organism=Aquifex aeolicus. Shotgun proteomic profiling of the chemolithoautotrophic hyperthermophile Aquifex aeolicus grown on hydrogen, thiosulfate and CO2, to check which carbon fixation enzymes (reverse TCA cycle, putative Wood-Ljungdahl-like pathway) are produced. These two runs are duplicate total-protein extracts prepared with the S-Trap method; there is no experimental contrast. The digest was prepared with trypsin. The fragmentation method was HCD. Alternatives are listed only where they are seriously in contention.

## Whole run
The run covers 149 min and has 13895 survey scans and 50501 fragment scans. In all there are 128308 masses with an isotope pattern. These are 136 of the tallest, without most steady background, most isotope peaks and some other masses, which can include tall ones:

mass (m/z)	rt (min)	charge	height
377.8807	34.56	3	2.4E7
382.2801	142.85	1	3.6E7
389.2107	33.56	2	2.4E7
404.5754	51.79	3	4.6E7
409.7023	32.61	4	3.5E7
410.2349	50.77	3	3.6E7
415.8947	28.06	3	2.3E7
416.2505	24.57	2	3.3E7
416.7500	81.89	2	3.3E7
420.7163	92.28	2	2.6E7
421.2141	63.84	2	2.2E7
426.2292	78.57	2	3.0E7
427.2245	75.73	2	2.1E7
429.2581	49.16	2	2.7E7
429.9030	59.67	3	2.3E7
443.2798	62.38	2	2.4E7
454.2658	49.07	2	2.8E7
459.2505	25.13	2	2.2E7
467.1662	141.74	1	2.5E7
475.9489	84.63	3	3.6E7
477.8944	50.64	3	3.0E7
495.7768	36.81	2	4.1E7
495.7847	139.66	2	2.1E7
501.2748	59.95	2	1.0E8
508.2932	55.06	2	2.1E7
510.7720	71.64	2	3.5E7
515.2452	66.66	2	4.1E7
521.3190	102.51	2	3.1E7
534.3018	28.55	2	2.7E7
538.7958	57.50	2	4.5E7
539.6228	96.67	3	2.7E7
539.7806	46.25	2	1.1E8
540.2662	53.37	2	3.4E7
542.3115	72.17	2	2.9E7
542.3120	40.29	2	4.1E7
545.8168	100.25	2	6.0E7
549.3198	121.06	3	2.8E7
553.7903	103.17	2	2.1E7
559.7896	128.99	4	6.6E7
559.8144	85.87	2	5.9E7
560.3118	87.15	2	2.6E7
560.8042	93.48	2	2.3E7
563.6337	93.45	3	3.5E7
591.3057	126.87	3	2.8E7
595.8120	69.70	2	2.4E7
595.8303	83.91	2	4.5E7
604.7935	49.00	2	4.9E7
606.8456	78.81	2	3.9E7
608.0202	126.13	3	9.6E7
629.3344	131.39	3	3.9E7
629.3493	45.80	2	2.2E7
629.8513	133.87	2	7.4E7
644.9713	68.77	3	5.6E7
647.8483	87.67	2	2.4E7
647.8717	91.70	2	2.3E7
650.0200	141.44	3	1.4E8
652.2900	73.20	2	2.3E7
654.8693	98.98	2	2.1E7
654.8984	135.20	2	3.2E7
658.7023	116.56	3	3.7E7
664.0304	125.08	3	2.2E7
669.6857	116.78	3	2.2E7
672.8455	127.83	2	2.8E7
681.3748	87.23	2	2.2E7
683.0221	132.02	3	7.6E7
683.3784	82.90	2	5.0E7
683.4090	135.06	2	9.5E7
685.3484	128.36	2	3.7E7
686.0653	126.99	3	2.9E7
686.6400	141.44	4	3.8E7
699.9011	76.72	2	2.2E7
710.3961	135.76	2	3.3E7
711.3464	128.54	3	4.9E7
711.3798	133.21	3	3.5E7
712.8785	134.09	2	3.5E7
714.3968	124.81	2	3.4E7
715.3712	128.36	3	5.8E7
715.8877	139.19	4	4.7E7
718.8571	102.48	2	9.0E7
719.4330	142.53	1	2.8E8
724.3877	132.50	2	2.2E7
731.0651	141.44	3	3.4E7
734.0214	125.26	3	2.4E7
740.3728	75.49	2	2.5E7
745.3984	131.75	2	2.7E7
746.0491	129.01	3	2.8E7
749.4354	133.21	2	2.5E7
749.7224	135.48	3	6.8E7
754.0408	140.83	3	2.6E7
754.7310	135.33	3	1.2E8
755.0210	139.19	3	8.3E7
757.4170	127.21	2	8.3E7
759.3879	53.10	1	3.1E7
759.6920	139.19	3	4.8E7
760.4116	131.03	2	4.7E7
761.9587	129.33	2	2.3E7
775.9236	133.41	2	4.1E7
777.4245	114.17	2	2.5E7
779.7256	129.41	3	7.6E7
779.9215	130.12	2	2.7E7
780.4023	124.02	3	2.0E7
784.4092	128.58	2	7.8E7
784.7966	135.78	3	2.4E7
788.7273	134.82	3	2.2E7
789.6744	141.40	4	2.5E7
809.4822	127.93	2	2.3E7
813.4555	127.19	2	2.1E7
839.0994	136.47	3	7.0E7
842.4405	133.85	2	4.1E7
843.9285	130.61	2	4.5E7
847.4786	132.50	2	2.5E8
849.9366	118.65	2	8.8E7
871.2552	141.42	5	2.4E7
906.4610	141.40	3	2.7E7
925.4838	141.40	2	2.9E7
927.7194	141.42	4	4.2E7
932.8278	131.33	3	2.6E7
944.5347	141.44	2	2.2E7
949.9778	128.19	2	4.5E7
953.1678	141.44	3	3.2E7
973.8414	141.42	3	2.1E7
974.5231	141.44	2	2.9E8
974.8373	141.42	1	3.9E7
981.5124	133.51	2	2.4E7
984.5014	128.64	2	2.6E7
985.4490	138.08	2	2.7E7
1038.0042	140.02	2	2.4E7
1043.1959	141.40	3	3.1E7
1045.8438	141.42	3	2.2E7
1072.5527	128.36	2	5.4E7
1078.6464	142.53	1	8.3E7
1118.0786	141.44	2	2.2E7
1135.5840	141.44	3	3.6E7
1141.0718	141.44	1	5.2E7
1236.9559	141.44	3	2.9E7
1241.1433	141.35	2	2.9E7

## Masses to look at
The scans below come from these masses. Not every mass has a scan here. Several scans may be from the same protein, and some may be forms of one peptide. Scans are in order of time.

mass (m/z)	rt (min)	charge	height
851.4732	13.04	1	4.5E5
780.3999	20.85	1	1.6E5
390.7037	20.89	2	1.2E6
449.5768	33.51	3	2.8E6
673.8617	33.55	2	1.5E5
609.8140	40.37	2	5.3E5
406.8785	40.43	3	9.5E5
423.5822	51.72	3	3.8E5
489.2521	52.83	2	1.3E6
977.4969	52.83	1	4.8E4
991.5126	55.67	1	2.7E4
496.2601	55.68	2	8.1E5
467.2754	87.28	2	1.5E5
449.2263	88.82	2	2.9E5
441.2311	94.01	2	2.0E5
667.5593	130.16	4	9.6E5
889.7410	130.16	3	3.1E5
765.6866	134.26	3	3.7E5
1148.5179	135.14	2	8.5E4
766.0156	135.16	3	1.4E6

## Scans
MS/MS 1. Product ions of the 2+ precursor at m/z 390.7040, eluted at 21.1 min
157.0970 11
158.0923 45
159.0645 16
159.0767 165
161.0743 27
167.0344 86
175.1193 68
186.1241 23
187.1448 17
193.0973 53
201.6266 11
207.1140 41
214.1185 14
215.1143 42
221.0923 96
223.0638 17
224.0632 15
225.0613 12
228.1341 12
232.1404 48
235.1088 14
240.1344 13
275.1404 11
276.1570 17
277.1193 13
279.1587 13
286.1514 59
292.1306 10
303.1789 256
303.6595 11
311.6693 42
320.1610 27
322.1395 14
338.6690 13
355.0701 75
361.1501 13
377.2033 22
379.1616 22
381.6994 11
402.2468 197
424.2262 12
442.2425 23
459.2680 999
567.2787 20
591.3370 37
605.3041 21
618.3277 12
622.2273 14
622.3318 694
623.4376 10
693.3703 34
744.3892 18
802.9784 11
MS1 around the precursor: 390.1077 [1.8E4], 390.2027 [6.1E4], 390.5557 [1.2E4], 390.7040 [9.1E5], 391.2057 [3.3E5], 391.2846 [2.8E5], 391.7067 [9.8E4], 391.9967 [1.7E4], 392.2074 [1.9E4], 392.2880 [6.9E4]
Interpreted peaks:
175.12	y1
232.14	y2
303.18	y3
402.25	y4
201.63	y4(2+)
459.27	y5
622.33	y6
311.67	y6(2+)
693.37	y7
159.08	b2
322.14	b3
379.16	b4
158.09	y1-NH3
215.11	y2-NH3
286.15	y3-NH3
442.24	y5-NH3
605.30	y6-NH3
361.15	b4-H2O
381.70	prec-H2O(2+)
157.10	int GV
193.10	int YG-CO
207.11	int AY-CO
221.09	int YG
228.13	int GVA
235.11	int AY
292.13	int AYG
320.16	int YGV
Candidates:
1. SAYGVAGR	firm, 99%

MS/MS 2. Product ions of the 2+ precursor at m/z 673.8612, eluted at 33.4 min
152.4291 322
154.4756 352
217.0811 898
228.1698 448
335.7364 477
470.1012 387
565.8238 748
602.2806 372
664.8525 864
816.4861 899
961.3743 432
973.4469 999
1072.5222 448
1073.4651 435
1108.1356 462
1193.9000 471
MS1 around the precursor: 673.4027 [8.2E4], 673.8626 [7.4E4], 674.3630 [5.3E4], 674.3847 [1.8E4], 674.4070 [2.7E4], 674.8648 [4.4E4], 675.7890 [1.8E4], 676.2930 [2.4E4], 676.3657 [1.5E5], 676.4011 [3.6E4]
Interpreted peaks:
816.49	y7
565.82	y10(2+)
217.08	b2
602.28	b6
973.45	b9
1072.52	b10
664.85	prec-H2O(2+)
228.17	int VK
Candidates:
1. TDADKAEEIVKK	good, 90%

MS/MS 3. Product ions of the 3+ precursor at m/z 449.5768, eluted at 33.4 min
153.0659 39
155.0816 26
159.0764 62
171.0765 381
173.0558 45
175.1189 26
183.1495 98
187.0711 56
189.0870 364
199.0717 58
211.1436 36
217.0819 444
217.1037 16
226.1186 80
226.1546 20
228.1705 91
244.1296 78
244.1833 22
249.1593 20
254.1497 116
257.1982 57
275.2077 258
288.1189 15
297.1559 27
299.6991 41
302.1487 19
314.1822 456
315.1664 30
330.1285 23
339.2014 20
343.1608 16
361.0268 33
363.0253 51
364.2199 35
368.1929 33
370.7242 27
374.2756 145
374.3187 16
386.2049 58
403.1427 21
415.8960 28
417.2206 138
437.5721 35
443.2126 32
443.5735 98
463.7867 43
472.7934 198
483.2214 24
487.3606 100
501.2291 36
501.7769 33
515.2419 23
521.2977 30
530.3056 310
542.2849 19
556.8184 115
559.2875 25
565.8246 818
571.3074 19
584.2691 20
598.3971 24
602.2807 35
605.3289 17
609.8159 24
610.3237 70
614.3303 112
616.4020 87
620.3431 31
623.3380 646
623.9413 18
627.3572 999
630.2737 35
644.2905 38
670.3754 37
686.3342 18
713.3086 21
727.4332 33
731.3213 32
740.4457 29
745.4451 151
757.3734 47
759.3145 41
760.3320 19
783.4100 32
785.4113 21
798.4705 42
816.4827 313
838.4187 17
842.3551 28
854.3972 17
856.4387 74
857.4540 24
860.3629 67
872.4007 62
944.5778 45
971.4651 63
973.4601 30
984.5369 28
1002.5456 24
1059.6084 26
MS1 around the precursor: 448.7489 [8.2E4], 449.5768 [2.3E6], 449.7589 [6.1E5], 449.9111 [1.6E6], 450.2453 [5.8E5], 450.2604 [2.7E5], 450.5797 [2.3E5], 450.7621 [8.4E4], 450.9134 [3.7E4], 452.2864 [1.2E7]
The same neutral mass as scan 2, in a different charge state and at about the same time. The peaks in common include that scan's b2, b6, y7 and y10(2+).
Interpreted peaks:
275.21	y2
374.28	y3
487.36	y4
244.18	y4(2+)
616.40	y5
745.45	y6
816.48	y7
944.58	y8
472.79	y8(2+)
1059.61	y9
530.31	y9(2+)
565.82	y10(2+)
623.34	y11(2+)
415.90	y11(3+)
217.08	b2
288.12	b3
403.14	b4
602.28	b6
731.32	b7
860.36	b8
257.20	y2-H2O
598.40	y5-H2O
299.70	y5-H2O(2+)
727.43	y6-H2O
364.22	y6-H2O(2+)
798.47	y7-H2O
463.79	y8-H2O(2+)
521.30	y9-H2O(2+)
556.82	y10-H2O(2+)
614.33	y11-H2O(2+)
199.07	b2-H2O
584.27	b6-H2O
713.31	b7-H2O
842.36	b8-H2O
189.09	a2
443.57	prec-H2O(3+)
159.08	int DA-CO
187.07	int DA
228.17	int VK
244.13	int DK
315.17	int ADK
330.13	int AEE
386.20	int ADKA
443.21	int AEEI
Candidates:
1. TDADKAEEIVKK	firm, 99%

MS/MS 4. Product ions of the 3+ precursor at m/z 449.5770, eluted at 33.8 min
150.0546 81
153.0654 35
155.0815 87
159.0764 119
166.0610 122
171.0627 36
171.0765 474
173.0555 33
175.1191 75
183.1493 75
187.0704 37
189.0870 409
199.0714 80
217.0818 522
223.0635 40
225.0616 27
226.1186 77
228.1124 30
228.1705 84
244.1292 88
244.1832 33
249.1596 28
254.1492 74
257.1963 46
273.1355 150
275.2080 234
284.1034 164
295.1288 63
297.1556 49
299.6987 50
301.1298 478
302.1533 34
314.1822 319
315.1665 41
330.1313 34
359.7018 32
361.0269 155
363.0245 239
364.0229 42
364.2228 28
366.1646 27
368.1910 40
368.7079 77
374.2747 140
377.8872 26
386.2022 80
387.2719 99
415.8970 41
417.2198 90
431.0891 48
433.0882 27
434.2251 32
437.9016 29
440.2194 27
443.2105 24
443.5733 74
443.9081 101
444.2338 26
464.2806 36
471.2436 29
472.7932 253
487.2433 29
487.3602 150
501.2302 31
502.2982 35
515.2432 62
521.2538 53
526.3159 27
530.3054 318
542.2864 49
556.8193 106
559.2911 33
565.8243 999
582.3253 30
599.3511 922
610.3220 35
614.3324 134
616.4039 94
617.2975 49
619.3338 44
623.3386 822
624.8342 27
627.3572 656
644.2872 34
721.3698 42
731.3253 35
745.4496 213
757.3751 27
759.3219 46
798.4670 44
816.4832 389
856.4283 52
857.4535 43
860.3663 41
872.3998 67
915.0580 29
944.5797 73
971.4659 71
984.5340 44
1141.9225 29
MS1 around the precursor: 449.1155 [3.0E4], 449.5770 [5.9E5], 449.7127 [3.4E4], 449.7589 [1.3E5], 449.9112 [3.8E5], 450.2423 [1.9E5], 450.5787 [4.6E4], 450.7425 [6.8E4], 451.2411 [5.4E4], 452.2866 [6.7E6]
Same precursor as scan 3 and at about the same time. The peaks in common include scan 3's y6, y7, y8, y8(2+), y9(2+), y10(2+), y11(2+) and y11(3+).
Interpreted peaks:
275.21	y2
374.27	y3
487.36	y4
244.18	y4(2+)
616.40	y5
745.45	y6
816.48	y7
944.58	y8
472.79	y8(2+)
530.31	y9(2+)
565.82	y10(2+)
623.34	y11(2+)
415.90	y11(3+)
217.08	b2
731.33	b7
366.16	b7(2+)
860.37	b8
257.20	y2-H2O
299.70	y5-H2O(2+)
364.22	y6-H2O(2+)
798.47	y7-H2O
464.28	y8-NH3(2+)
556.82	y10-H2O(2+)
614.33	y11-H2O(2+)
199.07	b2-H2O
189.09	a2
443.57	prec-H2O(3+)
159.08	int DA-CO
187.07	int DA
228.17	int VK
244.13	int DK
315.17	int ADK
330.13	int AEE
386.20	int ADKA
443.21	int AEEI
471.24	int EEIV
443.91	prec-H2O(3+)+i
Candidates:
1. TDADKAEEIVKK	firm, 99%

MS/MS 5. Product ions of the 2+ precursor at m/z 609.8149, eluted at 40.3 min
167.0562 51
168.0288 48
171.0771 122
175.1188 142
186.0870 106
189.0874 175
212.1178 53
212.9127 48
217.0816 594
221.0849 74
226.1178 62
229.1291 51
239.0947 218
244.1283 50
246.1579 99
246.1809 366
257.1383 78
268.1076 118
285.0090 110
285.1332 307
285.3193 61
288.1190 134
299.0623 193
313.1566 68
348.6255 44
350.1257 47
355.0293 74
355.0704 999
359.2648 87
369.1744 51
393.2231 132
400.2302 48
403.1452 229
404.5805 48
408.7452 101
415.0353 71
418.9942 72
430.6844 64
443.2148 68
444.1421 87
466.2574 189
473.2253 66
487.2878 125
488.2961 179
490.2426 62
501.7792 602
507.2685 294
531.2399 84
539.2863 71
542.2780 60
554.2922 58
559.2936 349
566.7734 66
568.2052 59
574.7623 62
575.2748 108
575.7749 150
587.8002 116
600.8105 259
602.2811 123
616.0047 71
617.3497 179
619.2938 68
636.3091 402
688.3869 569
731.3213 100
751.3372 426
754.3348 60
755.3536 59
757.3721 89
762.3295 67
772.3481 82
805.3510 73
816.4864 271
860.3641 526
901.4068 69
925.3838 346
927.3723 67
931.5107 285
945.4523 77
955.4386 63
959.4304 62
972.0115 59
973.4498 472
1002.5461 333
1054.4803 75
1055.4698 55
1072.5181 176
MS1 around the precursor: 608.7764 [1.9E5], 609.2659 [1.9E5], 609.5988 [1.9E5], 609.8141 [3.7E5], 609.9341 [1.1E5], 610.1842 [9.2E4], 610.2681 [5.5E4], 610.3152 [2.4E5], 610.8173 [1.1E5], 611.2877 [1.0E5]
Relative to scan 2, this peptide measures about 128.09 Da lighter. Shared peaks include scan 2's b2, b6, b9 and b10. Shifted by that mass, divided by the ion's charge: scan 2's y7 to 688.39 (y6 here), y10(2+) to 501.78 (y9(2+) here).
Interpreted peaks:
246.18	y2
359.26	y3
617.35	y5
688.39	y6
816.49	y7
408.75	y7(2+)
931.51	y8
466.26	y8(2+)
1002.55	y9
501.78	y9(2+)
559.29	y10(2+)
217.08	b2
288.12	b3
403.15	b4
531.24	b5
602.28	b6
731.32	b7
860.36	b8
430.68	b8(2+)
973.45	b9
1072.52	b10
400.23	y7-NH3(2+)
955.44	b9-H2O
189.09	a2
945.45	a9
600.81	prec-H2O(2+)
244.13	int DK
443.21	int AEEI
Candidates:
1. TDADKAEEIVK	firm, 99%

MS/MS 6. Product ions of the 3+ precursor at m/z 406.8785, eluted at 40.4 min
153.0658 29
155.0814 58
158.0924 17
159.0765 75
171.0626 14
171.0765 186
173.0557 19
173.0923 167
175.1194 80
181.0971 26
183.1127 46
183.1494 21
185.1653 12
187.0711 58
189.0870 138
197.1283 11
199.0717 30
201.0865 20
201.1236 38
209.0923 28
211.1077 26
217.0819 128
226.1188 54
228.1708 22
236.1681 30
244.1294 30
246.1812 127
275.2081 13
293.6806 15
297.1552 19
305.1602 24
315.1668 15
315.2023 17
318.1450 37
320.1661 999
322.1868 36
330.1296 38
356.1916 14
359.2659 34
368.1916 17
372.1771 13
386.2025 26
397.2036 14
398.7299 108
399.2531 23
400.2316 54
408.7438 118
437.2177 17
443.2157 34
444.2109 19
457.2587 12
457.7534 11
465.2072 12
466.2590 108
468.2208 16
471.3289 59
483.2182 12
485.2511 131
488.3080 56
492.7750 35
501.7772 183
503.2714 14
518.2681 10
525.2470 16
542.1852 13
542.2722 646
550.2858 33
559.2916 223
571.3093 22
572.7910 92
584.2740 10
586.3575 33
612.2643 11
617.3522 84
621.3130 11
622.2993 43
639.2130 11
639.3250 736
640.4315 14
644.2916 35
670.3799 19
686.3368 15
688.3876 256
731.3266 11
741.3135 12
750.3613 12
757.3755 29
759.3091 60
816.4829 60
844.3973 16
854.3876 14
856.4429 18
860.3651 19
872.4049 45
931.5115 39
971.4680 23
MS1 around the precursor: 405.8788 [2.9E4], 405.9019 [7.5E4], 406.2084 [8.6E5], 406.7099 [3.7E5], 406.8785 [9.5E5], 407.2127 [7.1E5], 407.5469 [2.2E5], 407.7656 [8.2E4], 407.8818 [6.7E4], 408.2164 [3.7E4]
Same neutral mass as scan 5, in a different charge state and at about the same time. Recurring here: that scan's y5, y6, y7, y7(2+), y8, y8(2+), y9(2+) and y10(2+).
Interpreted peaks:
246.18	y2
359.27	y3
488.31	y4
617.35	y5
688.39	y6
816.48	y7
408.74	y7(2+)
931.51	y8
466.26	y8(2+)
501.78	y9(2+)
559.29	y10(2+)
217.08	b2
731.33	b7
860.37	b8
228.17	y2-H2O
670.38	y6-H2O
400.23	y7-NH3(2+)
492.78	y9-H2O(2+)
550.29	y10-H2O(2+)
199.07	b2-H2O
584.27	b6-H2O
189.09	a2
315.17	int ADK
330.13	int AEE
372.18	int EEI
386.20	int ADKA
443.22	int AEEI
444.21	int DKAE
Candidates:
1. TDADKAEEIVK	firm, 99%

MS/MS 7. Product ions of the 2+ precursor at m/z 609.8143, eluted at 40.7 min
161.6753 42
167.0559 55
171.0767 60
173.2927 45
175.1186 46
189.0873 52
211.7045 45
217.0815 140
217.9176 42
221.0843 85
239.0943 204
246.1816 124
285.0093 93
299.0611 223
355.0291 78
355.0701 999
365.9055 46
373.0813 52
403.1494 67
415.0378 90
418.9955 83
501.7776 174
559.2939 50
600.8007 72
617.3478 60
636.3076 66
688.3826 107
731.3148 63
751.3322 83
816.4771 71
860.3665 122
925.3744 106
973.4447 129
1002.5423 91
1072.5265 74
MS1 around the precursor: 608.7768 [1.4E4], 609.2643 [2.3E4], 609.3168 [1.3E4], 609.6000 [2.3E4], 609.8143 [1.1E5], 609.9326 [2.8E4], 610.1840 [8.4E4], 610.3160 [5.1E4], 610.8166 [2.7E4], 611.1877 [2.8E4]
Same neutral mass as scan 6, in a different charge state and at about the same time. Recurring here: that scan's b7, b8, y2, y5, y6, y7, y9(2+) and y10(2+).
Interpreted peaks:
246.18	y2
617.35	y5
688.38	y6
816.48	y7
1002.54	y9
501.78	y9(2+)
559.29	y10(2+)
217.08	b2
403.15	b4
731.31	b7
860.37	b8
973.44	b9
1072.53	b10
189.09	a2
600.80	prec-H2O(2+)
Candidates:
1. TDADKAEEIVK	firm, 99%

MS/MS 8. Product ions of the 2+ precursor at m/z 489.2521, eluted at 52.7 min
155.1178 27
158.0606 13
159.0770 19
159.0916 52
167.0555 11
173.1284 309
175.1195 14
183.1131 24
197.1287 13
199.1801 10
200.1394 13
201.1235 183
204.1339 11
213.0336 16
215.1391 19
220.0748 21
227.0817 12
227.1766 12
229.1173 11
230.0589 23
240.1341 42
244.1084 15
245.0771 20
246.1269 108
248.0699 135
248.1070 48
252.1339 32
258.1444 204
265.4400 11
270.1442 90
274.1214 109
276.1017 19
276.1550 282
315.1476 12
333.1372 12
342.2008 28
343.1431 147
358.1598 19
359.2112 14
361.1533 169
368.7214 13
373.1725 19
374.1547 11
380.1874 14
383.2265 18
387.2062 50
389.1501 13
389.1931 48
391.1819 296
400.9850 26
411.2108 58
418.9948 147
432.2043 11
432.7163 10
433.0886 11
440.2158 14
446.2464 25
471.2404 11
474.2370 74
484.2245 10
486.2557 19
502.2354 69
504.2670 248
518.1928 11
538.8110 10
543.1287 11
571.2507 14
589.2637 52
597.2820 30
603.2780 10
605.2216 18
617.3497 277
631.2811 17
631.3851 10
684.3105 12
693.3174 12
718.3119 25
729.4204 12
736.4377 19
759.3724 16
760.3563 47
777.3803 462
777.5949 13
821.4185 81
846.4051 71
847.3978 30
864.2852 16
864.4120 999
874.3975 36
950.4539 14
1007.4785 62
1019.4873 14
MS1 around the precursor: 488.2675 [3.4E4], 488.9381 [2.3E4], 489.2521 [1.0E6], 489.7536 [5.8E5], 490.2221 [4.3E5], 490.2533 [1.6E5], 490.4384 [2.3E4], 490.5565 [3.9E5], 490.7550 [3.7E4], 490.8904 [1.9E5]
Interpreted peaks:
276.16	y2
391.18	y3
504.27	y4
617.35	y5
777.38	y6
389.19	y6(2+)
864.41	y7
201.12	b2
361.15	b3
474.24	b4
258.14	y2-H2O
373.17	y3-H2O
374.15	y3-NH3
486.26	y4-H2O
759.37	y6-H2O
760.36	y6-NH3
380.19	y6-H2O(2+)
846.41	y7-H2O
183.11	b2-H2O
343.14	b3-H2O
173.13	a2
199.18	int LI-CO
220.07	int SC(cam)-CO
227.18	int LI
229.12	int ID
230.06	int SC(cam)-H2O
245.08	int DE
246.13	int C(cam)L-CO
248.07	int SC(cam)
274.12	int C(cam)L
342.20	int LID
358.16	int IDE
387.21	int C(cam)LI
502.24	int C(cam)LID
Candidates:
1. ISC(cam)LIDEK	firm, 99%

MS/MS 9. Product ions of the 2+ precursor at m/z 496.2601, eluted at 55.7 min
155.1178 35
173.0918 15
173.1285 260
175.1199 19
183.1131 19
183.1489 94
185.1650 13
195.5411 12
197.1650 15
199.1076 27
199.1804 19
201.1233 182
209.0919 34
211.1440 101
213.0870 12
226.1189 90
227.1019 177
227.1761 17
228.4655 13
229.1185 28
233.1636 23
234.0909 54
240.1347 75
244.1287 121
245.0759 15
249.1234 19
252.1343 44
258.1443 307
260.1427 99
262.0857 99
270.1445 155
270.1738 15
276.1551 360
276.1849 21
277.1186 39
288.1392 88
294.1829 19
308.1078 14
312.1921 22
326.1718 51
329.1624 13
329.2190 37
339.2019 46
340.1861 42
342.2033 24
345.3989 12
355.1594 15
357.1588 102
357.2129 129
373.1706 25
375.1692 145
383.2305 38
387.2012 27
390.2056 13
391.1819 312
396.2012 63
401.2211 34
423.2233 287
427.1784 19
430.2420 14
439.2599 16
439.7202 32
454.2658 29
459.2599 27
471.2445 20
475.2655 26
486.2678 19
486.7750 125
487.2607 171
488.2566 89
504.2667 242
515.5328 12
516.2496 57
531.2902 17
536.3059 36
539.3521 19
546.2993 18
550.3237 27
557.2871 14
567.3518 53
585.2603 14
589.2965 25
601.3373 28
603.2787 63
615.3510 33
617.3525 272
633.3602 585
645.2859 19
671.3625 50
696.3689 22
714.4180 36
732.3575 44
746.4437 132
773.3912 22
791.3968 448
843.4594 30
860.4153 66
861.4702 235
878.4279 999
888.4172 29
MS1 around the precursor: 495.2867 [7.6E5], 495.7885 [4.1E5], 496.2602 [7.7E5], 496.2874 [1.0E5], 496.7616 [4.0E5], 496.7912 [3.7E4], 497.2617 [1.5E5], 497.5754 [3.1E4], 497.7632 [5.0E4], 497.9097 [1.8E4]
Against scan 8, the neutral mass is about 14.02 Da heavier. Recurring here: scan 8's b2, y2, y3, y4 and y5. Moved by the same mass, divided by the ion's charge: scan 8's b3 to 375.17, b4 to 488.26, y6 to 791.40, y6(2+) to 396.20, y7 to 878.43.
Interpreted peaks:
276.16	y2
391.18	y3
504.27	y4
617.35	y5
791.40	y6
396.20	y6(2+)
878.43	y7
439.72	y7(2+)
201.12	b2
375.17	b3
488.26	b4
601.34	b5
258.14	y2-H2O
373.17	y3-H2O
773.39	y6-H2O
860.42	y7-H2O
183.11	b2-H2O
357.16	b3-H2O
173.13	a2
199.18	int LI-CO
227.18	int LI
229.12	int ID
234.09	int SC(pam)-CO
245.08	int DE
260.14	int C(pam)L-CO
262.09	int SC(pam)
288.14	int C(pam)L
342.20	int LID
401.22	int C(pam)LI
471.24	int LIDE
516.25	int C(pam)LID
Candidates:
1. ISC(pam)LIDEK	good, 90%

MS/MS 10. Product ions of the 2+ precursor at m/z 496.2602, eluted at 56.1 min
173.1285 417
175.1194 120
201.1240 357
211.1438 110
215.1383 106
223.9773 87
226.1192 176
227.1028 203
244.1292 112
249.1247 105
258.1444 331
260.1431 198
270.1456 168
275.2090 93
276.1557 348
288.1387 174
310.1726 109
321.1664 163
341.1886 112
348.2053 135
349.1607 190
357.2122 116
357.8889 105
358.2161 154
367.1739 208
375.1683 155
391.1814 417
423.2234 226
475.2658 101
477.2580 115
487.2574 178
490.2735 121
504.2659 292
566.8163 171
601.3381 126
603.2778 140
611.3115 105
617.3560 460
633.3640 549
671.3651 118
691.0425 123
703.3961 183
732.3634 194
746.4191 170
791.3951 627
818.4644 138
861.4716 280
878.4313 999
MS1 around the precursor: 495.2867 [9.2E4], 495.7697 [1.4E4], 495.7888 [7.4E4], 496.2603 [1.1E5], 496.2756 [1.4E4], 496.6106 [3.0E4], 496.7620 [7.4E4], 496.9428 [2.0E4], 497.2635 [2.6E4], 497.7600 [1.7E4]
Same precursor as scan 9 and at about the same time. Shared peaks include scan 9's b3, b5, y2, y3, y4, y5, y6 and y7.
Interpreted peaks:
276.16	y2
391.18	y3
504.27	y4
617.36	y5
791.40	y6
878.43	y7
201.12	b2
375.17	b3
601.34	b5
258.14	y2-H2O
173.13	a2
487.26	prec-H2O(2+)
260.14	int C(pam)L-CO
288.14	int C(pam)L
Candidates:
1. ISC(pam)LIDEK	good, 90%

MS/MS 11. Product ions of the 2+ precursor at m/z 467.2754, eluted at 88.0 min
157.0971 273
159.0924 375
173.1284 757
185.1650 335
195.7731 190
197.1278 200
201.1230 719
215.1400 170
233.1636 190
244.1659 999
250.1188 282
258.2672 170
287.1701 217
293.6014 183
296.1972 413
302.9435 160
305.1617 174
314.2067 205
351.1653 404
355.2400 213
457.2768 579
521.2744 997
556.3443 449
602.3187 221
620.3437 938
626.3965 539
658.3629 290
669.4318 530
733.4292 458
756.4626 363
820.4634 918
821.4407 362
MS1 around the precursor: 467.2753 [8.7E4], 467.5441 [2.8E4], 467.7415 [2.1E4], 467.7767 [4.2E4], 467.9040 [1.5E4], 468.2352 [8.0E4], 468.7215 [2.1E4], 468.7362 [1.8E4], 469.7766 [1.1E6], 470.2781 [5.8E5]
Interpreted peaks:
351.17	y3
521.27	y5
620.34	y6
733.43	y7
820.46	y8
201.12	b2
314.21	b3
287.17	y3-CH4SO
457.28	y5-CH4SO
556.34	y6-CH4SO
669.43	y7-CH4SO
756.46	y8-CH4SO
296.20	b3-H2O
173.13	a2
157.10	int VG
Candidates:
1. ISIVGIGM(ox)K	firm, 99%

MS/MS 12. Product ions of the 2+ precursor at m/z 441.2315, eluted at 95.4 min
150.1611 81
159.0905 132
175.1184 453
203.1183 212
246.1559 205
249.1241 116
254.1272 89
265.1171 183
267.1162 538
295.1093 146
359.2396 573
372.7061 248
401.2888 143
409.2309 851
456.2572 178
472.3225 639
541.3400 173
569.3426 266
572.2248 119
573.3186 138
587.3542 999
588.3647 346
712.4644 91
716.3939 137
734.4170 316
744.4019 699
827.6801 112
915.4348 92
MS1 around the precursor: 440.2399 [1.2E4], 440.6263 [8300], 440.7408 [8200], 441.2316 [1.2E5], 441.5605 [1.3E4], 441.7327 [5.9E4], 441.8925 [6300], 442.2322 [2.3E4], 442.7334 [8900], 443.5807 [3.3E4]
Interpreted peaks:
175.12	y1
246.16	y2
359.24	y3
472.32	y4
587.35	y5
734.42	y6
295.11	b2
569.34	y5-H2O
267.12	a2
409.23	prec-CH4SO(2+)
Candidates:
1. M(ox)FDILAR	firm, 99%

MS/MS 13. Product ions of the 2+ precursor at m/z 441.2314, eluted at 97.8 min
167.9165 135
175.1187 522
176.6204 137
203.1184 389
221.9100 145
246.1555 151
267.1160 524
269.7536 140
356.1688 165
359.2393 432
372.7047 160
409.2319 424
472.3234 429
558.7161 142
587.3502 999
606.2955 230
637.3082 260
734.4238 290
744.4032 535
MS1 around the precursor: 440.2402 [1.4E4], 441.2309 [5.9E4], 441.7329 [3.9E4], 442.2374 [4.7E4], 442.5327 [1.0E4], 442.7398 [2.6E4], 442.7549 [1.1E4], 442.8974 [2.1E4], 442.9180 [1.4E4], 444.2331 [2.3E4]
Same precursor as scan 12, but 2 min later. Shared peaks include scan 12's y1, y2, y3, y4, y5 and y6.
Interpreted peaks:
175.12	y1
246.16	y2
359.24	y3
472.32	y4
587.35	y5
734.42	y6
267.12	a2
409.23	prec-CH4SO(2+)
Candidates:
1. M(ox)FDILAR	firm, 99%

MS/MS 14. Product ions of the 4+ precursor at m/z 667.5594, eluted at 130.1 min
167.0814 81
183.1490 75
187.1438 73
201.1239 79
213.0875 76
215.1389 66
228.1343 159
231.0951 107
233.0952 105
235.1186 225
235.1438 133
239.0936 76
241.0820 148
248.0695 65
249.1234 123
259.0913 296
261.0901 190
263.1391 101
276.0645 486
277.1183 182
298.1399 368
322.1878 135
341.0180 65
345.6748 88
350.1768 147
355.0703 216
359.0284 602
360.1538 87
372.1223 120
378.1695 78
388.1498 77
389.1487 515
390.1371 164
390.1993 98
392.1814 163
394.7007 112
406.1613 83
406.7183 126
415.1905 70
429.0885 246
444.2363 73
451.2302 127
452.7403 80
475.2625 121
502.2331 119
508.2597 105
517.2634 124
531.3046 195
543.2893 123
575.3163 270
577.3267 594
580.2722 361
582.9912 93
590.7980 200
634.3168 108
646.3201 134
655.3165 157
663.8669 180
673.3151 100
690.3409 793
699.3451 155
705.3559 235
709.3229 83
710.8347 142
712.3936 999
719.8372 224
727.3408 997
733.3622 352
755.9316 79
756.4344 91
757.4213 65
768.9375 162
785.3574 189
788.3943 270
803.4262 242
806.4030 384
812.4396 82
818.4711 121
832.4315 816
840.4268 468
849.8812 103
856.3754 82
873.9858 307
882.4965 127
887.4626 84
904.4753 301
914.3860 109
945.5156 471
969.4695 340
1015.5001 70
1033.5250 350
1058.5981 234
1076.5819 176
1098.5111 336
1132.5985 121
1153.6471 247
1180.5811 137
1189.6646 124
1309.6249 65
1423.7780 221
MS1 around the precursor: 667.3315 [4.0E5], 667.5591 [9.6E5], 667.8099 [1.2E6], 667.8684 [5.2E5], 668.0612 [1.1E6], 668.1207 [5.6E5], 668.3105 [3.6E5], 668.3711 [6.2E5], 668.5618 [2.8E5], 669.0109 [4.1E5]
Interpreted peaks:
390.20	y3
575.32	y5
690.34	y6
345.67	y6(2+)
803.43	y7
904.48	y8
452.74	y8(2+)
1033.53	y9
517.26	y9(2+)
1180.58	y10
590.80	y10(2+)
1309.62	y11
655.32	y11(2+)
719.84	y12(2+)
785.36	y13(2+)
849.88	y14(2+)
322.19	b3
451.23	b4
580.27	b5
727.34	b6
840.43	b7
969.47	b8
1098.51	b9
673.32	y6-NH3
1015.50	y9-H2O
508.26	y9-H2O(2+)
710.83	y12-H2O(2+)
709.32	b6-H2O
699.35	a6
360.15	int FET-H2O
378.17	int FET
388.15	int EEF-H2O
406.16	int EEF
415.19	int N(deam)GKN
Candidates:
1. ALHEEFIEEMEEFETIN(deam)GKNKE	firm, 99%

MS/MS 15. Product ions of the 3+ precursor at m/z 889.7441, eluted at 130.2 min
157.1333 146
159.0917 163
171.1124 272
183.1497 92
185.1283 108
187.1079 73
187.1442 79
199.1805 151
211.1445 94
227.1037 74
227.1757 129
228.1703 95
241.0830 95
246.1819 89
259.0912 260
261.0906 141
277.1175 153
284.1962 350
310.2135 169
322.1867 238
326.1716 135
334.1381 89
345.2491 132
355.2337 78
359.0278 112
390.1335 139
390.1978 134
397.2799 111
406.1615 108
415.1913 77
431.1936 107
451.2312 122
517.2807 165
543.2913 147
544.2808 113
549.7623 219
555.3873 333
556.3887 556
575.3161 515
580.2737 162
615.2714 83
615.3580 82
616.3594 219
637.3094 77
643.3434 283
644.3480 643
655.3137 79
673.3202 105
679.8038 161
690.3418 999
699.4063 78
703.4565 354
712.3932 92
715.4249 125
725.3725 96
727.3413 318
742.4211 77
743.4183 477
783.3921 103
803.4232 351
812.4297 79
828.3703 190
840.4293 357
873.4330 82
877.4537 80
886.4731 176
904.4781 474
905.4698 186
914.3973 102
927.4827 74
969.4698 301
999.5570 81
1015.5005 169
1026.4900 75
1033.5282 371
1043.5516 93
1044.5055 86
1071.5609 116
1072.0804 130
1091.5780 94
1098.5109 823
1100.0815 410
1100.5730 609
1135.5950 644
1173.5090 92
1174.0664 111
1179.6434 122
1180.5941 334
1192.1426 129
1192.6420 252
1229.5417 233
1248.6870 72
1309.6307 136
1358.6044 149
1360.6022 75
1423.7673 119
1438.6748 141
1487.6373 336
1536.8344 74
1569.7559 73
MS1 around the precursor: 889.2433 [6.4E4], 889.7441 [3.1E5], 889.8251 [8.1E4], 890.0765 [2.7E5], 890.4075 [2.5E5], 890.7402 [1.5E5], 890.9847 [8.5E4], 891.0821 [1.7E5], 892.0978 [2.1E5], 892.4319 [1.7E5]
The same neutral mass as scan 14, in a different charge state and at about the same time. Shared peaks include scan 14's y5, y6, y7, y8, y9, y10, y11 and y11(2+).
Interpreted peaks:
390.20	y3
575.32	y5
690.34	y6
803.42	y7
904.48	y8
1033.53	y9
1180.59	y10
1309.63	y11
655.31	y11(2+)
1438.67	y12
914.40	y15(2+)
1173.51	y19(2+)
828.37	y20(3+)
185.13	b2
322.19	b3
451.23	b4
580.27	b5
727.34	b6
840.43	b7
969.47	b8
1098.51	b9
549.76	b9(2+)
1229.54	b10
615.27	b10(2+)
1358.60	b11
679.80	b11(2+)
1487.64	b12
673.32	y6-NH3
886.47	y8-H2O
1015.50	y9-H2O
157.13	a2
812.43	a7
241.08	int EE-H2O
259.09	int EE
261.09	int EM
277.12	int EF
390.13	int EEM
406.16	int EEF
415.19	int N(deam)GKN
Candidates:
1. ALHEEFIEEMEEFETIN(deam)GKNKE	firm, 99%

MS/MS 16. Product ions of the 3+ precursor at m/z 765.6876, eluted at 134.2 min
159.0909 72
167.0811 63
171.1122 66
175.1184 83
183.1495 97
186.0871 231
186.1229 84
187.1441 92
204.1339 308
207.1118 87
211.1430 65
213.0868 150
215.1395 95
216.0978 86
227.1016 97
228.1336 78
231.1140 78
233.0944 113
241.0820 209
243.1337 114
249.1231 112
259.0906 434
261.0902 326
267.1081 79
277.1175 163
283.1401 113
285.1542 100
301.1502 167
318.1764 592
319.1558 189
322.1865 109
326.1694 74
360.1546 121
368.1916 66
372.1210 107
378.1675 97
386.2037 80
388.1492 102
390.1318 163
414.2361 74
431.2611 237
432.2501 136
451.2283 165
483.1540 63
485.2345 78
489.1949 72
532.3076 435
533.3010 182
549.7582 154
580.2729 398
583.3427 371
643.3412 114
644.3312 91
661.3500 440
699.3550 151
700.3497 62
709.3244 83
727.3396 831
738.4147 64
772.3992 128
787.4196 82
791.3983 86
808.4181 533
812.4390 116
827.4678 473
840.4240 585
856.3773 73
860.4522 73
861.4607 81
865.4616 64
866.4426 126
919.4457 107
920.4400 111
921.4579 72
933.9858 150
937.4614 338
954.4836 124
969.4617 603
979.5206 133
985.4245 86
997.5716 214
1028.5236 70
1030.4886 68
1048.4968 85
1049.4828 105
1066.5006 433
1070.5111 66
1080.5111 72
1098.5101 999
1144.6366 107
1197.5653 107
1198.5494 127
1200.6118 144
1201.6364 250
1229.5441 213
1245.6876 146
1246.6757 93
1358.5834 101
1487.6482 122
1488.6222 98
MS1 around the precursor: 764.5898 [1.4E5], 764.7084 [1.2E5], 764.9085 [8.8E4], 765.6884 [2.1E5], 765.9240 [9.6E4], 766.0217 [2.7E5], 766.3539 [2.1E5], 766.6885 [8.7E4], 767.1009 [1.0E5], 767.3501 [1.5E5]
Against scan 14, this peptide measures about 372.17 Da lighter. The peaks in common include scan 14's b3, b4, b5, b6, b7, b8 and b9. Shifted by that mass: scan 14's y6 to 318.18 (y3 here), y7 to 431.26 (y4 here), y8 to 532.31 (y5 here), y9 to 661.35 (y6 here), y10 to 808.42 (y7 here).
Interpreted peaks:
204.13	y2
318.18	y3
431.26	y4
532.31	y5
661.35	y6
808.42	y7
937.46	y8
1066.50	y9
322.19	b3
451.23	b4
580.27	b5
727.34	b6
840.42	b7
969.46	b8
485.23	b8(2+)
1098.51	b9
549.76	b9(2+)
1229.54	b10
1358.58	b11
186.12	y2-H2O
301.15	y3-NH3
414.24	y4-NH3
643.34	y6-H2O
791.40	y7-NH3
919.45	y8-H2O
920.44	y8-NH3
1048.50	y9-H2O
1049.48	y9-NH3
709.32	b6-H2O
1070.51	a9
187.14	int TI-CO
215.14	int TI
228.13	int IN
233.09	int EM-CO
241.08	int EE-H2O
243.13	int IE
249.12	int EF-CO
259.09	int EE
261.09	int EM
267.11	int HE
277.12	int EF
285.15	int ING
360.15	int FET-H2O
372.12	int EEM-H2O
378.17	int FET
386.20	int TING
390.13	int EEM
Candidates:
1. ALHEEFIEEMEEFETINGK	firm, 99%

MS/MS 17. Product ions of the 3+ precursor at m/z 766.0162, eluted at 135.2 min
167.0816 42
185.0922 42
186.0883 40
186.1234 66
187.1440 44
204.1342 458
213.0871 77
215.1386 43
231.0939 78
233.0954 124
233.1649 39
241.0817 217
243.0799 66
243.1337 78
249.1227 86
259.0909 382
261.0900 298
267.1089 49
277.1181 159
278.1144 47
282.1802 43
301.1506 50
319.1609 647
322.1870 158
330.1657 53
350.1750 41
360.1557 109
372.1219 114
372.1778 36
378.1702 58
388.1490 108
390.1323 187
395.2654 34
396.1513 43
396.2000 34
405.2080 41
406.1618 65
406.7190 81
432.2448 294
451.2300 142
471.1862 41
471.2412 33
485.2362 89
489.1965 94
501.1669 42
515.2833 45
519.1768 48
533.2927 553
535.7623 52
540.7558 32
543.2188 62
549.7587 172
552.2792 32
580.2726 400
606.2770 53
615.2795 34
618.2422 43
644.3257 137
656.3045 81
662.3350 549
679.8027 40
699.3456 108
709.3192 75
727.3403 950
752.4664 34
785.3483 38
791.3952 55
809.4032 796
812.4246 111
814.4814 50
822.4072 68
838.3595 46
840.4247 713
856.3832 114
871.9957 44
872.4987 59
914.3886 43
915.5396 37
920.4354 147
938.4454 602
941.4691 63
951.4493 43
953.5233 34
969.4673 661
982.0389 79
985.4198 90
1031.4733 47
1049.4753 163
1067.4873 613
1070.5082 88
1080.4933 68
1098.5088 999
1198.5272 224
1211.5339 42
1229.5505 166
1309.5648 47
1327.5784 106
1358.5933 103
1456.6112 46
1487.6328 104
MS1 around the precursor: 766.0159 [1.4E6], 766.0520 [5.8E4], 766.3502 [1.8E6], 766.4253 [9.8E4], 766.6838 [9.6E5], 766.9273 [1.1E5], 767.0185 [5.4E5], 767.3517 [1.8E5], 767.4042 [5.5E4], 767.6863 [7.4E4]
Relative to scan 16, the neutral mass is about 0.99 Da heavier. Shared peaks include that scan's b7, b8, b8(2+), b9, b9(2+), b10, b11 and y2. Shifted by that mass: that scan's y3 to 319.16, y4 to 432.24, y5 to 533.29, y6 to 662.34, y7 to 809.40.
Interpreted peaks:
204.13	y2
319.16	y3
432.24	y4
533.29	y5
662.34	y6
809.40	y7
405.21	y7(2+)
938.45	y8
1067.49	y9
1198.53	y10
1327.58	y11
1456.61	y12
785.35	y13(2+)
322.19	b3
451.23	b4
580.27	b5
727.34	b6
840.42	b7
969.47	b8
485.24	b8(2+)
1098.51	b9
549.76	b9(2+)
1229.55	b10
615.28	b10(2+)
1358.59	b11
679.80	b11(2+)
1487.63	b12
186.12	y2-H2O
301.15	y3-H2O
515.28	y5-H2O
644.33	y6-H2O
791.40	y7-H2O
396.20	y7-H2O(2+)
920.44	y8-H2O
1049.48	y9-H2O
1309.56	y11-H2O
822.41	b7-H2O
951.45	b8-H2O
1080.49	b9-H2O
540.76	b9-H2O(2+)
1211.53	b10-H2O
606.28	b10-H2O(2+)
552.28	a5
699.35	a6
812.42	a7
941.47	a8
1070.51	a9
187.14	int TI-CO
215.14	int TI
233.10	int EM-CO
241.08	int EE-H2O
243.08	int EM-H2O
243.13	int IE
249.12	int EF-CO
259.09	int EE
261.09	int EM
267.11	int HE
277.12	int EF
330.17	int TIN(deam)
372.12	int EEM-H2O
372.18	int IEE
388.15	int EEF-H2O
390.13	int EEM
396.15	int HEE
406.16	int EEF
519.18	int EEME
543.22	int HEEF
Candidates:
1. ALHEEFIEEMEEFETIN(deam)GK	firm, 99%

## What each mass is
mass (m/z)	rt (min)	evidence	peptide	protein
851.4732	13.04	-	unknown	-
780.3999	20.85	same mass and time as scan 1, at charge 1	SAYGVAGR	lysC
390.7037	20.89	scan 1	SAYGVAGR	lysC
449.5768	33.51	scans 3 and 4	TDADKAEEIVKK	lysC
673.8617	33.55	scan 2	TDADKAEEIVKK	lysC
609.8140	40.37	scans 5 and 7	TDADKAEEIVK	lysC
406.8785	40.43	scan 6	TDADKAEEIVK	lysC
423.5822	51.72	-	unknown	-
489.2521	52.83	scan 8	ISC(cam)LIDEK	lysC
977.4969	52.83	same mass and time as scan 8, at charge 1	ISC(cam)LIDEK	lysC
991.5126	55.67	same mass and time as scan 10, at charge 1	ISC(pam)LIDEK	lysC
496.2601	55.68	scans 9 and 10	ISC(pam)LIDEK	lysC
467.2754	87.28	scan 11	ISIVGIGM(ox)K	lysC
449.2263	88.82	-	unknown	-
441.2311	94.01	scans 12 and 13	M(ox)FDILAR	lysC
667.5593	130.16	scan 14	ALHEEFIEEMEEFETIN(deam)GKNKE	lysC
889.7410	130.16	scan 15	ALHEEFIEEMEEFETIN(deam)GKNKE	lysC
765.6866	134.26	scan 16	ALHEEFIEEMEEFETINGK	lysC
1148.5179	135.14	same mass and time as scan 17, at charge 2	ALHEEFIEEMEEFETIN(deam)GK	lysC
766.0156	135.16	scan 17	ALHEEFIEEMEEFETIN(deam)GK	lysC

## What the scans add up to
- Scans 1, 2, 3, 4, 5, 6, 7, 8, 9, 10, 11, 12, 13, 14, 15, 16 and 17: 8 peptides of Aspartokinase (lysC, O67221). These scans cover residues 311-322, 341-364, 379-386 and 394-415 of its 415 residues.